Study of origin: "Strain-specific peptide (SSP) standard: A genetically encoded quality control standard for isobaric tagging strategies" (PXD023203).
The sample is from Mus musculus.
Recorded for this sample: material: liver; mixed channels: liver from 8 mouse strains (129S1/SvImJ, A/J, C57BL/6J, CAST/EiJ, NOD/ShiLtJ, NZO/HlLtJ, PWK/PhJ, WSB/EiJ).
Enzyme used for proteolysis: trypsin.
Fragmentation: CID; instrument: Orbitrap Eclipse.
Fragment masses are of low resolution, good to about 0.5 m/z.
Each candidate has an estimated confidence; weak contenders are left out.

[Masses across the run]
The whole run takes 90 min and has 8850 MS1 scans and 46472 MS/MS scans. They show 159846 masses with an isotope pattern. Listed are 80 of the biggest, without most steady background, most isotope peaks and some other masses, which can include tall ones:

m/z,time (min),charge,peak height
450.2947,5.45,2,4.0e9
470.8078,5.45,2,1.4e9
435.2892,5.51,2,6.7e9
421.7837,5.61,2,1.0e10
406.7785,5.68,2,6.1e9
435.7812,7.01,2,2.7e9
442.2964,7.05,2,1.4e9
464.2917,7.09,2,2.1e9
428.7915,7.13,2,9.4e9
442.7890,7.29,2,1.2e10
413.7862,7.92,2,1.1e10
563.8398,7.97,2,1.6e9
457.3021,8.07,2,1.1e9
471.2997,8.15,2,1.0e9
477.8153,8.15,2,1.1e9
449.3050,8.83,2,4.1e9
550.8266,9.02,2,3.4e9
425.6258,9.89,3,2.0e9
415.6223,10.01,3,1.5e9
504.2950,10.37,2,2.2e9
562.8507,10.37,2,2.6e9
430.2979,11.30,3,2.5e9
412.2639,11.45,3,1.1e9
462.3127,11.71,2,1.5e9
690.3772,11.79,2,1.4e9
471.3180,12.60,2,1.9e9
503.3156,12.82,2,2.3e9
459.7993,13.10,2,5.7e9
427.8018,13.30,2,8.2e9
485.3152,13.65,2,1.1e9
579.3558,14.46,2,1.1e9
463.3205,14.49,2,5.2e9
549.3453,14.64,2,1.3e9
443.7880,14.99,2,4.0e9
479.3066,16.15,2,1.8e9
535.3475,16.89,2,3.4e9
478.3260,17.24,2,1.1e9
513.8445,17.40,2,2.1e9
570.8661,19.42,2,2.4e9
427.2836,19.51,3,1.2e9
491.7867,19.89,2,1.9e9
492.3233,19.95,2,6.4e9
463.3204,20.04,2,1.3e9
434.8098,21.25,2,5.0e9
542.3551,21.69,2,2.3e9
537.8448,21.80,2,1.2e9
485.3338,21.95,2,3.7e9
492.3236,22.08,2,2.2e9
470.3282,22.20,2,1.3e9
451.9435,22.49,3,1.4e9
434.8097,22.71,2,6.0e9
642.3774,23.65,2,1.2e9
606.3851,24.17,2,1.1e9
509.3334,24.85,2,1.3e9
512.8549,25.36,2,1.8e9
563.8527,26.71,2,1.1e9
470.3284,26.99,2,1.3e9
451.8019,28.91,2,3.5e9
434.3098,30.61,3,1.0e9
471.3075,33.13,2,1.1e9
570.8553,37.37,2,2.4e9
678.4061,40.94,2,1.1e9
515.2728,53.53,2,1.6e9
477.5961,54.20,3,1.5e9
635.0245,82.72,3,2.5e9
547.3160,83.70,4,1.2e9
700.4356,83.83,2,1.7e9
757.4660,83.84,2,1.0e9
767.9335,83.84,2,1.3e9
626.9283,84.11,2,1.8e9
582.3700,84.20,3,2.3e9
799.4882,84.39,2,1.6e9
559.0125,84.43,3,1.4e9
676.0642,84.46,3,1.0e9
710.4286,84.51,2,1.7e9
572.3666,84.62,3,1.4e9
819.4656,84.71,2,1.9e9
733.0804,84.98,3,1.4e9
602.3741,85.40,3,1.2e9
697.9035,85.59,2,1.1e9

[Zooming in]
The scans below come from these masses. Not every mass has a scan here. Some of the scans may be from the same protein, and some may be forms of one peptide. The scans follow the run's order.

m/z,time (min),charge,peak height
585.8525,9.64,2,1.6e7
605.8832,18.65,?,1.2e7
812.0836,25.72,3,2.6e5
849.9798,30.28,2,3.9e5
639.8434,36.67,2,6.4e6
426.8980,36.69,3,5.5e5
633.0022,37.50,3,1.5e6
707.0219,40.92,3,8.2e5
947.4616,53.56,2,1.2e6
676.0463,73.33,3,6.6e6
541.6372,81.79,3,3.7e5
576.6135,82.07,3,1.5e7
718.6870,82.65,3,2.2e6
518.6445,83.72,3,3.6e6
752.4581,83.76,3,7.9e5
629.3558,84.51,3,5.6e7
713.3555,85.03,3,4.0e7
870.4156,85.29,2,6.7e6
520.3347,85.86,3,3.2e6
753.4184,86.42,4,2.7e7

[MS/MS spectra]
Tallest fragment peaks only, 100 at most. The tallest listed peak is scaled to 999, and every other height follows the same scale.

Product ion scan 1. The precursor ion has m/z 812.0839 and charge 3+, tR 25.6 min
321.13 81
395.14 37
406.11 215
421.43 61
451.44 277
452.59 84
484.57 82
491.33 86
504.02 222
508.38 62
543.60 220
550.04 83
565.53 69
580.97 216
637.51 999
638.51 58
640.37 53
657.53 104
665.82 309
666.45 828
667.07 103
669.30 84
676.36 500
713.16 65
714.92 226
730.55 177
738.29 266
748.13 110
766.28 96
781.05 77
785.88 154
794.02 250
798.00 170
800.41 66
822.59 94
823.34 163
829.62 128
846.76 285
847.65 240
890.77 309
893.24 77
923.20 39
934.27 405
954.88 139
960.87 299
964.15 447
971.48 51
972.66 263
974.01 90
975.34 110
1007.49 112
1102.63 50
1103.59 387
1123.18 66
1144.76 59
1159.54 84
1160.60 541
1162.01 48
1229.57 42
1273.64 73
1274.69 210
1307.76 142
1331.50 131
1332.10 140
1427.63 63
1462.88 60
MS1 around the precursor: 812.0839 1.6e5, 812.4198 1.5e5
Assignment: (+304.21)-GEP(+15.99)GSVGAQGPP(+15.99)GPSGEEGK(+304.21)
Match probability: 0.65
Could also be: (+304.21)-GEP(+15.99)GSVGAQGP(+15.99)PGPSGEEGK(+304.21) (prob. 0.10); something unlisted (prob. 0.25)
Protein: Collagen alpha-2(I) chain (Col1a2, Q01149), if the peptide is right
Labelled peaks (best match): 451.44 [y1+]; 508.38 [y2+]; 637.51 [y3+]; 823.34 [y5+]; 1007.49 [y7+]; 1274.69 [y10+]; 666.45 [y11++]; 730.55 [y12++]; 972.66 [y18++]; 491.33 [b2+]; 975.34 [b8+]; 1103.59 [b9+]; 1160.60 [b10+]; 580.97 [b10++]; 1427.63 [b13+]; 964.15 [b18++]; 1159.54 [y9-H2O+]; 657.53 [y11-H2O++]; 890.77 [b17-H2O++]; 954.88 [b18-H2O++]; 766.28 [y4+ or y13++]; 452.59 [y1+ isotope]; 638.51 [y3+ isotope]

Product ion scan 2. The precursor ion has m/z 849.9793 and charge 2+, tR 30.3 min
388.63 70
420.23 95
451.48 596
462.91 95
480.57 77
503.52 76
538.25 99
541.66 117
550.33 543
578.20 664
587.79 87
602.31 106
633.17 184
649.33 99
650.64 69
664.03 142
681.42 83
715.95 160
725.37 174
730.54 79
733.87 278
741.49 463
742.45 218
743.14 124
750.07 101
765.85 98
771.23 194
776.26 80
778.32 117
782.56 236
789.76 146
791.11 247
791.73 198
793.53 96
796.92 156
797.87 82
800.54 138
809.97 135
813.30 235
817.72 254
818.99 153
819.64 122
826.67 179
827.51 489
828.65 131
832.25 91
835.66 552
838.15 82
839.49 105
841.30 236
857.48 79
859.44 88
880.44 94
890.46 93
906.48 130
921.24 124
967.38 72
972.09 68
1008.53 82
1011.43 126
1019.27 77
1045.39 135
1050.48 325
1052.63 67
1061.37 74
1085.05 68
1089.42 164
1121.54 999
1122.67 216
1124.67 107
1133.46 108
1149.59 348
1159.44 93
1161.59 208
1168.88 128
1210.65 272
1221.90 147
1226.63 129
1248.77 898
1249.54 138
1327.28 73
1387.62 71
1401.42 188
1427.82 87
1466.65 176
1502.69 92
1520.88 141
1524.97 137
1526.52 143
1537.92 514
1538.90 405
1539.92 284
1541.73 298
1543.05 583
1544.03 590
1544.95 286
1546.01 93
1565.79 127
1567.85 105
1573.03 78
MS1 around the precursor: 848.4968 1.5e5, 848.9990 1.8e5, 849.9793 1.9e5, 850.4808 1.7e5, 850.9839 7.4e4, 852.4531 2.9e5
Assignment: (+304.21)-GTDSGAQEVVK(+304.21)
Match probability: 0.98
Protein: Brefeldin A-inhibited guanine nucleotide-exchange protein 2 (Arfgef2, A2A5R2)
Labelled peaks: 451.48 [y1+]; 649.33 [y3+]; 778.32 [y4+]; 906.48 [y5+]; 1121.54 [y8+]; 578.20 [b3+]; 793.53 [b6+]; 1050.48 [b8+]; 1149.59 [b9+]; 1248.77 [b10+]; 550.33 [y2+ or a3+]; 1122.67 [y8+ isotope]

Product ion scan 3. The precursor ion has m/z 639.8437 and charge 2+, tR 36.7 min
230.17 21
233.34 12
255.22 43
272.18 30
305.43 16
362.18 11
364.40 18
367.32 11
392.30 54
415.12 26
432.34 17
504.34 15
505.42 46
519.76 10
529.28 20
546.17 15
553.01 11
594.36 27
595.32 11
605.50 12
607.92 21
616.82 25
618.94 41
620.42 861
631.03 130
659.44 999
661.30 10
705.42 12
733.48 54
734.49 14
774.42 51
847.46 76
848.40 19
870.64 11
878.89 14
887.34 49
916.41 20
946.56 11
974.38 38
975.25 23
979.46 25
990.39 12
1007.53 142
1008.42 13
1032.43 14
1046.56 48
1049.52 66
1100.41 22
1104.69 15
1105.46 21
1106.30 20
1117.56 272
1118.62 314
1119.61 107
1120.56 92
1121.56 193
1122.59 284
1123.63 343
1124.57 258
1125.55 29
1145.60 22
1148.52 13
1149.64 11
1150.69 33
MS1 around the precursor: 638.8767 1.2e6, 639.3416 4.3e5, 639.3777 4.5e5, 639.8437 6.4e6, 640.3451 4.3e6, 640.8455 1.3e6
Assignment: (+304.21)-SLDINC(+57.02)PR
Match probability: 0.99
Protein: Cytochrome P450 2E1 (Cyp2e1, Q05421)
Labelled peaks: 272.18 [y2+]; 659.44 [y5+]; 774.42 [y6+]; 887.34 [y7+]; 392.30 [b1+]; 505.42 [b2+]; 620.42 [b3+]; 733.48 [b4+]; 847.46 [b5+]; 1007.53 [b6+]; 255.22 [y2-NH3+]; 529.28 [y4-NH3+]; 631.03 [prec-H2O++]; 734.49 [b4+ isotope]; 848.40 [b5+ isotope]; 1008.42 [b6+ isotope]

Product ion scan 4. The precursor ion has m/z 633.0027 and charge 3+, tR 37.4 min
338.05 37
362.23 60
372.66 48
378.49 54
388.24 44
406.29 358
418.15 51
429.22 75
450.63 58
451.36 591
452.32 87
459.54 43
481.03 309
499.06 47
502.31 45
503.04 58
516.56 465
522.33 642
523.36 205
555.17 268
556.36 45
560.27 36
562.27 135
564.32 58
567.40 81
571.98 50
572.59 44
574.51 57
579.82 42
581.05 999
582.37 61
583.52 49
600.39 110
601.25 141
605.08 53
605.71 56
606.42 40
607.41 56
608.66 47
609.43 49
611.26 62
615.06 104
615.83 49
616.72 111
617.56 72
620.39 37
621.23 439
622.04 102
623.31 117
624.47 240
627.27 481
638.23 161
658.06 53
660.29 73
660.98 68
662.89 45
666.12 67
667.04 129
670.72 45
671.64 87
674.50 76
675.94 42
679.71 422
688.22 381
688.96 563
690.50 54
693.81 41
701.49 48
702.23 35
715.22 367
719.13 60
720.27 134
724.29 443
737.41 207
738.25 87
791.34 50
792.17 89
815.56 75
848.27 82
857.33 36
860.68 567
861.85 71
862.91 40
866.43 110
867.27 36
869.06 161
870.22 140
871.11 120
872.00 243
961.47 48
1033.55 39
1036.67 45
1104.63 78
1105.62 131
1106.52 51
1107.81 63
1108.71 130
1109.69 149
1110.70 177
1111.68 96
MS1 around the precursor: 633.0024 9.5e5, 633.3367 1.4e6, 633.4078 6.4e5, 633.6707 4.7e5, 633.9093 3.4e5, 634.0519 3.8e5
Assignment: (+304.21)-IHMGNCAENTAK(+304.21)
Match probability: 0.99
Protein: Acetyl-CoA acetyltransferase, mitochondrial (Acat1, Q8QZT1)
Labelled peaks: 451.36 [y1+]; 522.33 [y2+]; 623.31 [y3+]; 737.41 [y4+]; 866.43 [y5+]; 671.64 [y10++]; 418.15 [b1+]; 555.17 [b2+]; 857.33 [b5+]; 481.03 [b6++]; 516.56 [b7++]; 581.05 [b8++]; 638.23 [b9++]; 688.22 [b10++]; 724.29 [b11++]; 627.27 [prec-H2O+++]; 452.32 [y1+ isotope]; 523.36 [y2+ isotope]; 556.36 [b2+ isotope]; 738.25 [y4+ isotope]; 867.27 [y5+ isotope]

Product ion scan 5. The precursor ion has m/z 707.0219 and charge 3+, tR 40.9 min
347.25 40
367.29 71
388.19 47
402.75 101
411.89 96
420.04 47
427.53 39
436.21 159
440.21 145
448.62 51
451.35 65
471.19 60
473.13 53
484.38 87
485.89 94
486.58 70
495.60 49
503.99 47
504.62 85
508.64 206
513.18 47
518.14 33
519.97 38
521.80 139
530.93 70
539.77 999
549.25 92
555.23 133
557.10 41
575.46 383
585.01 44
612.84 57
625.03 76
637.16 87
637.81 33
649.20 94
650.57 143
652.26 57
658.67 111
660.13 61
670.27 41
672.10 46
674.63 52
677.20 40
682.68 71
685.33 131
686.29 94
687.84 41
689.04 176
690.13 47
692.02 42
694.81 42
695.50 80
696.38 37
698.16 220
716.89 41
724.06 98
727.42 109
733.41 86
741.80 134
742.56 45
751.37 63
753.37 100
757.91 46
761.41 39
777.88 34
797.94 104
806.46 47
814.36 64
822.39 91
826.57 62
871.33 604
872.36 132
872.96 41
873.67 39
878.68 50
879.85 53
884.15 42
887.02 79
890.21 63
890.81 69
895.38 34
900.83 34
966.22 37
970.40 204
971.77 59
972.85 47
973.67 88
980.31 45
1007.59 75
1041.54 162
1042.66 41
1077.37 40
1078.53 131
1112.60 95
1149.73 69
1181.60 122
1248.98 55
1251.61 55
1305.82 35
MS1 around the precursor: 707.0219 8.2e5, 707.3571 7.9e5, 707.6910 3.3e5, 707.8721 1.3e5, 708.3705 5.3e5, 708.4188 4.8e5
Assignment: (+304.21)-MLTTAGQAAVGSGDAHGDR
Match probability: 0.99
Protein: Plakophilin-2 (Pkp2, Q9CQ73)
Labelled peaks: 555.23 [y5+]; 670.27 [y6+]; 727.42 [y7+]; 814.36 [y8+]; 871.33 [y9+]; 970.40 [y10+]; 485.89 [y10++]; 1041.54 [y11+]; 1112.60 [y12+]; 649.20 [y14++]; 549.25 [b2+]; 751.37 [b4+]; 822.39 [b5+]; 411.89 [b5++]; 440.21 [b6++]; 1007.59 [b7+]; 1078.53 [b8+]; 539.77 [b8++]; 1149.73 [b9+]; 575.46 [b9++]; 1305.82 [b11+]; 887.02 [b16++]; 652.26 [y6-H2O+]; 733.41 [b4-H2O+]; 436.21 [b1+ or y9++]; 872.36 [y9+ isotope]; 1042.66 [y11+ isotope]

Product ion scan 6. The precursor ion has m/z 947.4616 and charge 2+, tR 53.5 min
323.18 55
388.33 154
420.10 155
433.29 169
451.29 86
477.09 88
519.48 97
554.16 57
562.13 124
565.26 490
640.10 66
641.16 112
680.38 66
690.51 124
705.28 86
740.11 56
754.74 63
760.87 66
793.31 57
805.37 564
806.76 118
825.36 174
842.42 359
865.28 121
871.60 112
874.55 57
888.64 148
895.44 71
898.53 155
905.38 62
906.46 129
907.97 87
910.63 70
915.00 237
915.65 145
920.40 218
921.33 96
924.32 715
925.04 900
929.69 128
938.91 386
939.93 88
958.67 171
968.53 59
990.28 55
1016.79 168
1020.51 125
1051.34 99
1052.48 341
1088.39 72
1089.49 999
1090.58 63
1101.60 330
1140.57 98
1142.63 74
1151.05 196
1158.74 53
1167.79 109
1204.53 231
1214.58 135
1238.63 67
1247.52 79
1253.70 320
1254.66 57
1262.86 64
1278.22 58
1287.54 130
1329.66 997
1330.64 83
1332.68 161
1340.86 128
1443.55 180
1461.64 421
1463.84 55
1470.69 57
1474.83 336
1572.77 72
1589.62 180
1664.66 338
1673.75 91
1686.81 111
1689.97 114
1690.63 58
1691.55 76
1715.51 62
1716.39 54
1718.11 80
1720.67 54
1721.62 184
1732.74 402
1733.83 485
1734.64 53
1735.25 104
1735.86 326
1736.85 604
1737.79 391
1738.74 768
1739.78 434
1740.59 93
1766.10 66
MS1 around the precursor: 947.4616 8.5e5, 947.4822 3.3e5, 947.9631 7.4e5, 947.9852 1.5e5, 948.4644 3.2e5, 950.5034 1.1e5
Assignment: (+304.21)-QEQDTYALSSYT(+27.99)R
Match probability: 0.55
Could also be: (+304.21)-QEQDTYALSS(+27.99)YTR (prob. 0.30); something unlisted (prob. 0.15)
Protein: Acetyl-CoA acetyltransferase, mitochondrial (Acat1, Q8QZT1), if the peptide is right
Labelled peaks (best match): 554.16 [y4+]; 641.16 [y5+]; 825.36 [y7+]; 1089.49 [y9+]; 1204.53 [y10+]; 1332.68 [y11+]; 1461.64 [y12+]; 433.29 [b1+]; 805.37 [b4+]; 906.46 [b5+]; 1140.57 [b7+]; 1253.70 [b8+]; 1443.55 [y12-H2O+]; 1052.48 [b6-NH3+]; 1572.77 [b11-H2O+]; 938.91 [prec-H2O++]; 1090.58 [y9+ isotope]; 1254.66 [b8+ isotope]

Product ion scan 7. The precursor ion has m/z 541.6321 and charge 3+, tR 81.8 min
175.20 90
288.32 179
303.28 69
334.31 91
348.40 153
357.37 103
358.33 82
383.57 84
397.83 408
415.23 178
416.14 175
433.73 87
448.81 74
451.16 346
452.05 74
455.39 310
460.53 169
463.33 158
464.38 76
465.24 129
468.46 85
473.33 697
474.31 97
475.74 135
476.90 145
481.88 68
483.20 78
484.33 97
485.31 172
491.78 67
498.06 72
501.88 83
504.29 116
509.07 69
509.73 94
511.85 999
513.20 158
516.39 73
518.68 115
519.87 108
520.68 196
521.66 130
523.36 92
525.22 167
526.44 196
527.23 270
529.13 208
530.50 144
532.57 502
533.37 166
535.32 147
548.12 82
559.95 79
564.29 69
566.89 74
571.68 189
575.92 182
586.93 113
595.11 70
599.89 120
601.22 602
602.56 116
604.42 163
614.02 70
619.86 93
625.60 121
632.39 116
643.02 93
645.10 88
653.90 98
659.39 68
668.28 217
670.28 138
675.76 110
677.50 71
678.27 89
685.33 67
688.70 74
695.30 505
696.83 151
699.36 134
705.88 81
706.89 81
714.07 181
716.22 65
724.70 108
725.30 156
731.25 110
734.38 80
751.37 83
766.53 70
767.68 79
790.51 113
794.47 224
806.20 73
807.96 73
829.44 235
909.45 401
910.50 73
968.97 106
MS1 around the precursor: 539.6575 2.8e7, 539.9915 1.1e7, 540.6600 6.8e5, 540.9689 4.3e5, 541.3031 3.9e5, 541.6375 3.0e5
Assignment: (+304.21)-QDFVDLQGQLR
Match probability: 0.99
Protein: Carnitine O-acetyltransferase (Crat, P47934)
Labelled peaks: 175.20 [y1+]; 288.32 [y2+]; 473.33 [y4+]; 601.22 [y5+]; 829.44 [y7+]; 415.23 [y7++]; 695.30 [b3+]; 794.47 [b4+]; 397.83 [b4++]; 909.45 [b5+]; 455.39 [b5++]; 511.85 [b6++]; 575.92 [b7++]; 604.42 [b8++]; 668.28 [b9++]; 566.89 [b7-H2O++]; 659.39 [b9-H2O++]; 474.31 [y4+ isotope]

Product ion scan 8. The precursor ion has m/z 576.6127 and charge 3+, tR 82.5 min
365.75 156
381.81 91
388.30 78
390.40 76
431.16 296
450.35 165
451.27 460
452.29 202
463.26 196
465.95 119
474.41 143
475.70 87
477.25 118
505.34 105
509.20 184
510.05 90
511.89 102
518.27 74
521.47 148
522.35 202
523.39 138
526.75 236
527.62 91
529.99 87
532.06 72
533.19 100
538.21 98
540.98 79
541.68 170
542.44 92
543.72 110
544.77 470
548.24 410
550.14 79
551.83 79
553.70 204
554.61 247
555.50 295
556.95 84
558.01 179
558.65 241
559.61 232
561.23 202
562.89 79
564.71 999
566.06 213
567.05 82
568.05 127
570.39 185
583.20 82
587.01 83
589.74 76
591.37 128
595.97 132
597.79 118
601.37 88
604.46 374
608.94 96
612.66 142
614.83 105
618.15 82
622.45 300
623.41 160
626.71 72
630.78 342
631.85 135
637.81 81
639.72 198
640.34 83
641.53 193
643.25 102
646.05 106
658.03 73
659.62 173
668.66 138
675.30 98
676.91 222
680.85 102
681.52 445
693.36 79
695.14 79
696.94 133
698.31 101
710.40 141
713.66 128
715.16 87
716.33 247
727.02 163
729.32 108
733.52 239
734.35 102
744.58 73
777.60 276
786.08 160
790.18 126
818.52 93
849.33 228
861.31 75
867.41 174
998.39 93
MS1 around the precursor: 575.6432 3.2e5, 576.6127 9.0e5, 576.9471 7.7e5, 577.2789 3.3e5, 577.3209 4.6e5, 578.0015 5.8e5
Assignment: (+304.21)-M(+15.99)MFMSSATAFQR
Match probability: 0.80
Could also be: (+304.21)-MM(+15.99)FMSSATAFQR (prob. 0.15)
Protein: Microsomal glutathione S-transferase 1 (Mgst1, Q91VS7)
Labelled peaks (best match): 450.35 [y3+]; 622.45 [y5+]; 693.36 [y6+]; 867.41 [y8+]; 998.39 [y9+]; 583.20 [b2+]; 861.31 [b4+]; 518.27 [b6++]; 604.46 [b8++]; 777.60 [b11++]; 544.77 [b7-H2O++]; 630.78 [b9-H2O++]; 623.41 [y5+ isotope]

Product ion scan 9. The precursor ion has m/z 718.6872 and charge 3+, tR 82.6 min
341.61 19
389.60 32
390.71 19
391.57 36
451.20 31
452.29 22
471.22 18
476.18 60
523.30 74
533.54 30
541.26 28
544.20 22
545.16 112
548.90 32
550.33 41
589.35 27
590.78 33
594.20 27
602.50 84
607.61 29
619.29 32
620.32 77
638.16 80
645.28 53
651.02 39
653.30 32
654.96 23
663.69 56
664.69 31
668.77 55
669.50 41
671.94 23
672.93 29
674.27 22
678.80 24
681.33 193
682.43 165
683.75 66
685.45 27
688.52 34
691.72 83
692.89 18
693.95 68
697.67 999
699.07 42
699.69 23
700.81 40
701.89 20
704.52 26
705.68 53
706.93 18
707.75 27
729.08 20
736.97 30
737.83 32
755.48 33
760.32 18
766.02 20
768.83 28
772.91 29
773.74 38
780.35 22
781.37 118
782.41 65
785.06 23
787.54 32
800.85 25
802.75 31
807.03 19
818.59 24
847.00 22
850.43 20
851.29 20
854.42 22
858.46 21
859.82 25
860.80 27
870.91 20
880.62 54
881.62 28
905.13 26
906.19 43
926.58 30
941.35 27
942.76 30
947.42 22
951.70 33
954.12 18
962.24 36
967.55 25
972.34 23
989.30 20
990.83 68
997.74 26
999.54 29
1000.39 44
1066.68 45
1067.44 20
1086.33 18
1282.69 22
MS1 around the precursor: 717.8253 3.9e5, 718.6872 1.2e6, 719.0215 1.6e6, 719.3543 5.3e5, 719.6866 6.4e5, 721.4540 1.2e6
Assignment: (+304.21)-MNMPYM(+15.99)DAVVHEIQR
Match probability: 0.98
Protein: Cytochrome P450 2E1 (Cyp2e1, Q05421)
Labelled peaks: 545.16 [y4+]; 781.37 [y6+]; 880.62 [y7+]; 951.70 [y8+]; 1066.68 [y9+]; 550.33 [b2+]; 681.33 [b3+]; 602.50 [b7++]; 638.16 [b8++]; 782.41 [y6+ isotope]; 881.62 [y7+ isotope]

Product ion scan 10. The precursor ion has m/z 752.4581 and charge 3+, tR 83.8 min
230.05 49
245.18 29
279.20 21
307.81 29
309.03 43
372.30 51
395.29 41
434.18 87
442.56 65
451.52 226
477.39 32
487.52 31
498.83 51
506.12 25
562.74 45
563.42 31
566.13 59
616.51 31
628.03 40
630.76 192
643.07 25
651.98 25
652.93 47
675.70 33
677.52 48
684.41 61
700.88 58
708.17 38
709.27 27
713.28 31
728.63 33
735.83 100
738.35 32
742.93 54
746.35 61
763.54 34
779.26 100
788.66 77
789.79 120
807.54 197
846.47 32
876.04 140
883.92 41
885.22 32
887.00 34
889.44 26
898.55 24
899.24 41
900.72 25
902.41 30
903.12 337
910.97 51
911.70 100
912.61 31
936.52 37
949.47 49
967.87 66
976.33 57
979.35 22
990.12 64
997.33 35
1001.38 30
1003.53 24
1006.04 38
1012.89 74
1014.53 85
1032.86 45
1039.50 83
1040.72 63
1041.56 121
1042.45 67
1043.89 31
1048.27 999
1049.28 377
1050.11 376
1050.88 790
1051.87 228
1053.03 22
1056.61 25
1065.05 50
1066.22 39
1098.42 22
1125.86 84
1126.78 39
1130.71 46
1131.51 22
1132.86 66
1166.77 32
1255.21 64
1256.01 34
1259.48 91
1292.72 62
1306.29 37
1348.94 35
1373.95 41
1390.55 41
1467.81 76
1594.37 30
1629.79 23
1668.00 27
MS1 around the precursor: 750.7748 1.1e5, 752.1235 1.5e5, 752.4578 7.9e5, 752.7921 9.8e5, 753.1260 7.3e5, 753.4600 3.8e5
Assignment: (+304.21)-EAHFLVEELK(+304.21)K(+304.21)
Match probability: 0.99
Protein: Cytochrome P450 2E1 (Cyp2e1, Q05421)
Labelled peaks: 451.52 [y1+]; 1125.86 [y4+]; 628.03 [y5++]; 677.52 [y6++]; 807.54 [y8++]; 876.04 [y9++]; 911.70 [y10++]; 434.18 [b1+]; 789.79 [b4+]; 1130.71 [b7+]; 566.13 [b7++]; 1259.48 [b8+]; 630.76 [b8++]; 903.12 [b10++]; 477.39 [a2+]; 1126.78 [y4+ isotope]; 1131.51 [b7+ isotope]

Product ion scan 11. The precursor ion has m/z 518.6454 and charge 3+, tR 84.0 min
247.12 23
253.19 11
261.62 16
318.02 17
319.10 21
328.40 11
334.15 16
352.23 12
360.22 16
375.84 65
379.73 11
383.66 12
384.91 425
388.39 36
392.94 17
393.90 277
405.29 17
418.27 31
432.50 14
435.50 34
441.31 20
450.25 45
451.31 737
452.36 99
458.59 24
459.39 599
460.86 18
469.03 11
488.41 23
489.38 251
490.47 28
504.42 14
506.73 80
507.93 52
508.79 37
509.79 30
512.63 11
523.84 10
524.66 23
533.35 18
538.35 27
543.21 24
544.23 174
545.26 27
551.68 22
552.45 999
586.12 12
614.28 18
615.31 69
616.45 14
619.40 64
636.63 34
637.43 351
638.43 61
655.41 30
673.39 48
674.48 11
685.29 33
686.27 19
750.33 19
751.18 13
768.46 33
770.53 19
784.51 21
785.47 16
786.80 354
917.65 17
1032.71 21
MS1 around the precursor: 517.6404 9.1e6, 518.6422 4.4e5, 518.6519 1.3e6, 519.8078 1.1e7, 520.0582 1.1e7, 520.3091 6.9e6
Assignment: (+304.21)-LAPSLMDAK(+304.21)
Match probability: 0.99
Protein: Glycine N-acyltransferase-like protein Keg1 (Keg1, Q9DCY0)
Labelled peaks: 451.31 [y1+]; 637.43 [y3+]; 768.46 [y4+]; 384.91 [y4++]; 418.27 [b1+]; 489.38 [b2+]; 673.39 [b4+]; 393.90 [b5++]; 459.39 [b6++]; 1032.71 [b7+]; 552.45 [b8++]; 619.40 [y3-H2O+]; 375.84 [y4-H2O++]; 655.41 [b4-H2O+]; 450.25 [b6-H2O++]; 452.36 [y1+ isotope]; 490.47 [b2+ isotope]; 638.43 [y3+ isotope]; 674.48 [b4+ isotope]

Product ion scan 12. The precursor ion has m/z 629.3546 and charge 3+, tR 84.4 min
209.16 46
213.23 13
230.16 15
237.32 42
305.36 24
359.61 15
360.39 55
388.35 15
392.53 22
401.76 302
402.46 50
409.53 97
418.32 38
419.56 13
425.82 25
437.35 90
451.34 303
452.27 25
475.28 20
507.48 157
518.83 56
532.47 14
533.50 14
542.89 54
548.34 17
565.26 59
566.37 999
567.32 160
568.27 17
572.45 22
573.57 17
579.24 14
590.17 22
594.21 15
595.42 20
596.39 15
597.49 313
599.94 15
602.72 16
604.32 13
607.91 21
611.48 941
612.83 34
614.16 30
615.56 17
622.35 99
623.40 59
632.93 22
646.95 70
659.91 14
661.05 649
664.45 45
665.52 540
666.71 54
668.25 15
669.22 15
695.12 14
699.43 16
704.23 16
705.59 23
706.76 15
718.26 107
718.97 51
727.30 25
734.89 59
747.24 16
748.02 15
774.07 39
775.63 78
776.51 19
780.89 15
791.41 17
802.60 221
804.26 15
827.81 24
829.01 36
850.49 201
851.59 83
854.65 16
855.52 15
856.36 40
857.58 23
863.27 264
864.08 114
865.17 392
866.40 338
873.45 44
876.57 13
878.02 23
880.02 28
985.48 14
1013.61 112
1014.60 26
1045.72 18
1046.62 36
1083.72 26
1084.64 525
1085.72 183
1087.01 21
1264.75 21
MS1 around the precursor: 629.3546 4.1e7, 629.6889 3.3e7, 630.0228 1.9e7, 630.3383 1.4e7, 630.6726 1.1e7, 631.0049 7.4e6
Assignment: (+304.21)-LGFPMYAHVDK(+304.21)
Match probability: 0.99
Protein: Glycine N-acyltransferase-like protein Keg1 (Keg1, Q9DCY0)
Labelled peaks: 451.34 [y1+]; 566.37 [y2+]; 665.52 [y3+]; 802.60 [y4+]; 401.76 [y4++]; 873.45 [y5+]; 437.35 [y5++]; 518.83 [y6++]; 1264.75 [y8+]; 632.93 [y8++]; 734.89 [y10++]; 418.32 [b1+]; 622.35 [b3+]; 850.49 [b5+]; 425.82 [b5++]; 1013.61 [b6+]; 507.48 [b6++]; 1084.64 [b7+]; 542.89 [b7++]; 611.48 [b8++]; 661.05 [b9++]; 718.26 [b10++]; 452.27 [y1+ isotope]; 567.32 [y2+ isotope]; 666.71 [y3+ isotope]; 851.59 [b5+ isotope]; 1014.60 [b6+ isotope]; 1085.72 [b7+ isotope]

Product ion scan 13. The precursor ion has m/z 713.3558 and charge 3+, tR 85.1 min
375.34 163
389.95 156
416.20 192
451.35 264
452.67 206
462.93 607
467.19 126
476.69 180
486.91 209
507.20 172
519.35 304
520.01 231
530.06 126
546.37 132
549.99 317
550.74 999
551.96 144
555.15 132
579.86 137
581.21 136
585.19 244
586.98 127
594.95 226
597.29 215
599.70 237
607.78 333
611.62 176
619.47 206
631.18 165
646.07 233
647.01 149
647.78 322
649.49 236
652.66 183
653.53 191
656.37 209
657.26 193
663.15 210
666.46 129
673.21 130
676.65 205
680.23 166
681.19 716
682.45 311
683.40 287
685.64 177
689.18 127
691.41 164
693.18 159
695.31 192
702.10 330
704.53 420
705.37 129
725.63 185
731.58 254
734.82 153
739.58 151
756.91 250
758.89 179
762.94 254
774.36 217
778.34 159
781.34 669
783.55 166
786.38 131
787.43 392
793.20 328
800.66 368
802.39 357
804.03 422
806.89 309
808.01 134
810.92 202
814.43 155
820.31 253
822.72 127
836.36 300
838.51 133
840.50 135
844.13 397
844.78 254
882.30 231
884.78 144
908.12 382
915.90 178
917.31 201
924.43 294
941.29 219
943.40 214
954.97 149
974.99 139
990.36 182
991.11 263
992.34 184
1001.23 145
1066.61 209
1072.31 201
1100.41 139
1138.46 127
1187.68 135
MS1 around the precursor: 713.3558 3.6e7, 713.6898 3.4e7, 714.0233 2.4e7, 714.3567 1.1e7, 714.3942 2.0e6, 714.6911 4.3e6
Assignment: (+304.21)-MNMPYMDAVVHEIQR
Match probability: 0.90
Protein: Cytochrome P450 2E1 (Cyp2e1, Q05421)
Labelled peaks: 416.20 [y3+]; 682.45 [y5+]; 781.34 [y6+]; 1066.61 [y9+]; 778.34 [b4+]; 941.29 [b5+]; 1072.31 [b6+]; 681.19 [b3+ or y11++]

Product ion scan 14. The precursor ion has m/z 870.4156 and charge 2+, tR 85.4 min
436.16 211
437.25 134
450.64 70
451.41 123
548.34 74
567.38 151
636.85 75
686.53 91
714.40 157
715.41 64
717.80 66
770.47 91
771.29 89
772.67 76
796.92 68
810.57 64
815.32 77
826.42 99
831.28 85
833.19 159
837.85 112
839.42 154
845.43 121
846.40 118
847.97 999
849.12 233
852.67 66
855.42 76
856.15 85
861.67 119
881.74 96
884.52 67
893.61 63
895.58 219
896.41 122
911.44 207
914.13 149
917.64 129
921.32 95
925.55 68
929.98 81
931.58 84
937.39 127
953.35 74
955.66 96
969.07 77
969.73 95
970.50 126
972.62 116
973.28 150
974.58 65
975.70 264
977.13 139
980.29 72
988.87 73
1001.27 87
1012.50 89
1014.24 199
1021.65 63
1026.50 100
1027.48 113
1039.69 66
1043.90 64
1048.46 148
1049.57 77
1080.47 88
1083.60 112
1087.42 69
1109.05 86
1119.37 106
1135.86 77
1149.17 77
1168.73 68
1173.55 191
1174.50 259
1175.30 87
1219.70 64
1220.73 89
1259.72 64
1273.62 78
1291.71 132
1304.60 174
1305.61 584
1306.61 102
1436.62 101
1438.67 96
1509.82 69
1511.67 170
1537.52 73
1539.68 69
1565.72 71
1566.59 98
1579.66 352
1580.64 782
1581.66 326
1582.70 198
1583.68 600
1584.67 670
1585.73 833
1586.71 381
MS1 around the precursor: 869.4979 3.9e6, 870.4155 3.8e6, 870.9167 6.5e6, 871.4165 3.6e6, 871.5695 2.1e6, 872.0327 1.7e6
Assignment: (+304.21)-MMFMSSAT(+27.99)AFQR
Match probability: 0.20
Could also be: (+304.21)-MMFMSS(+27.99)ATAFQR (prob. 0.10); (+304.21)-MMFMS(+27.99)SATAFQR (prob. 0.05); something unlisted (prob. 0.65)
Protein: Microsomal glutathione S-transferase 1 (Mgst1, Q91VS7), if the peptide is right
Labelled peaks (best match): 895.58 [y8+]; 1026.50 [y9+]; 1173.55 [y10+]; 1304.60 [y11+]; 436.16 [b1+]; 567.38 [b2+]; 714.40 [b3+]; 845.43 [b4+]; 1219.70 [b8+]; 1565.72 [b11+]; 1273.62 [b9-NH3+]; 861.67 [prec-H2O++]; 715.41 [b3+ isotope]; 896.41 [y8+ isotope]

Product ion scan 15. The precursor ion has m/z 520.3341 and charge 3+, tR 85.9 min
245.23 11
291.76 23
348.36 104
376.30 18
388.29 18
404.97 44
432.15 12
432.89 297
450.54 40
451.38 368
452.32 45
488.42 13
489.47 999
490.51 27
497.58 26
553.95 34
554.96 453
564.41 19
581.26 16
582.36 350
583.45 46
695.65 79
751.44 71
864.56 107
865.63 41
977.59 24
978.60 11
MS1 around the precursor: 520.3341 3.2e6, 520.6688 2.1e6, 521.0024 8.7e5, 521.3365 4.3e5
Assignment: (+304.21)-YGLLILMK(+304.21)
Match probability: 0.99
Protein: Cytochrome P450 2E1 (Cyp2e1, Q05421)
Labelled peaks: 451.38 [y1+]; 582.36 [y2+]; 291.76 [y2++]; 348.36 [y3++]; 404.97 [y4++]; 751.44 [b4+]; 864.56 [b5+]; 432.89 [b5++]; 977.59 [b6+]; 489.47 [b6++]; 554.96 [b7++]; 452.32 [y1+ isotope]; 583.45 [y2+ isotope]; 865.63 [b5+ isotope]; 978.60 [b6+ isotope]

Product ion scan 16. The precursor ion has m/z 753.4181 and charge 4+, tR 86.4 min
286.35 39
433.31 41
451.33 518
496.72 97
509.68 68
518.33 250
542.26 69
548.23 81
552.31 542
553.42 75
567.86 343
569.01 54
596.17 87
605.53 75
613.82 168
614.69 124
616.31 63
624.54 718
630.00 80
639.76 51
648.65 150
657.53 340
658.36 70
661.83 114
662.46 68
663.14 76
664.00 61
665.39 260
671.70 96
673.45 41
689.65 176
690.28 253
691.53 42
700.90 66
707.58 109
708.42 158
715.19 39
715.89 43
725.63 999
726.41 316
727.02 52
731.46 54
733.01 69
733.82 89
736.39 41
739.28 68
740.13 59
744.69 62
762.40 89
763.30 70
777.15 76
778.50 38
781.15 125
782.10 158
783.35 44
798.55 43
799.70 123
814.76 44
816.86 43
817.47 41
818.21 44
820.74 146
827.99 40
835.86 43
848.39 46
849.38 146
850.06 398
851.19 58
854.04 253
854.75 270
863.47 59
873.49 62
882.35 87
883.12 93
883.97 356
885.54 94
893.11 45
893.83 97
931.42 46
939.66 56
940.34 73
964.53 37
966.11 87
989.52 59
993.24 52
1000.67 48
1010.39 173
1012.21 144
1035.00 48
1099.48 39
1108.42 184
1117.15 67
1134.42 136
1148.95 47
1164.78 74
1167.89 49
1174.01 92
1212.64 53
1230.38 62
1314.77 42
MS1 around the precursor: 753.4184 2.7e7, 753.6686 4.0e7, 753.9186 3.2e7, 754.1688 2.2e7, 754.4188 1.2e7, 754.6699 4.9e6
Assignment: (+304.21)-QLMDNEVLMAFTSYATIILTK(+304.21)
Match probability: 0.99
Protein: Microsomal glutathione S-transferase 1 (Mgst1, Q91VS7)
Labelled peaks: 451.33 [y1+]; 552.31 [y2+]; 665.39 [y3+]; 778.50 [y4+]; 496.72 [y6++]; 613.82 [y8++]; 657.53 [y9++]; 708.42 [y10++]; 882.35 [y13++]; 1134.42 [b7+]; 567.86 [b7++]; 624.54 [b8++]; 725.63 [b10++]; 849.38 [b12++]; 1010.39 [b15++]; 1174.01 [b18++]; 883.97 [b13-H2O++]; 518.33 [a2+ or b6++]; 553.42 [y2+ isotope]

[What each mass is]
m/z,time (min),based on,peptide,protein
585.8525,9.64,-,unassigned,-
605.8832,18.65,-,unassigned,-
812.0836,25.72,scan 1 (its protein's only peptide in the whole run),(+304.21)-GEP(+15.99)GSVGAQGPP(+15.99)GPSGEEGK(+304.21) (uncertain),"Col1a2, if the peptide is right (rests on one peptide)"
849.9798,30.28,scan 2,(+304.21)-GTDSGAQEVVK(+304.21),Arfgef2
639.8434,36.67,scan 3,(+304.21)-SLDINC(+57.02)PR,Cyp2e1
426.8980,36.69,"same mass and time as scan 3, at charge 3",(+304.21)-SLDINC(+57.02)PR,Cyp2e1
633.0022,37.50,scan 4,(+304.21)-IHMGNCAENTAK(+304.21),Acat1
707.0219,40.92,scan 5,(+304.21)-MLTTAGQAAVGSGDAHGDR,Pkp2
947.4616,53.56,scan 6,(+304.21)-QEQDTYALSSYT(+27.99)R (uncertain),"Acat1, if the peptide is right"
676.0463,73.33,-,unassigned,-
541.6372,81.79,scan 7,(+304.21)-QDFVDLQGQLR,Crat
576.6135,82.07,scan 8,(+304.21)-M(+15.99)MFMSSATAFQR (site uncertain),Mgst1
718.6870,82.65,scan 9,(+304.21)-MNMPYM(+15.99)DAVVHEIQR,Cyp2e1
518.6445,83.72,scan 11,(+304.21)-LAPSLMDAK(+304.21),Keg1
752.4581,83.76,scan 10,(+304.21)-EAHFLVEELK(+304.21)K(+304.21),Cyp2e1
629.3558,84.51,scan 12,(+304.21)-LGFPMYAHVDK(+304.21),Keg1
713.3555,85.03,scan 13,(+304.21)-MNMPYMDAVVHEIQR,Cyp2e1
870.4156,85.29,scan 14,(+304.21)-MMFMSSAT(+27.99)AFQR (only a guess),"Mgst1, if the peptide is right"
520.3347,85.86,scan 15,(+304.21)-YGLLILMK(+304.21),Cyp2e1
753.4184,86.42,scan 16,(+304.21)-QLMDNEVLMAFTSYATIILTK(+304.21),Mgst1

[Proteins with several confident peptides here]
- Scans 3, 9, 10, 13 and 15: 4 peptides of Cytochrome P450 2E1 (Cyp2e1, Q05421). These scans cover residues 150-160, 256-263, 310-317 and 345-359 of its 493 residues.
- Scans 8 and 16: 2 peptides of Microsomal glutathione S-transferase 1 (Mgst1, Q91VS7). These scans cover residues 6-38 of its 155 residues. Scan 14 may belong here too.
- Scans 11 and 12: 2 peptides of Glycine N-acyltransferase-like protein Keg1 (Keg1, Q9DCY0). These scans cover residues 142-150 and 256-266 of its 295 residues.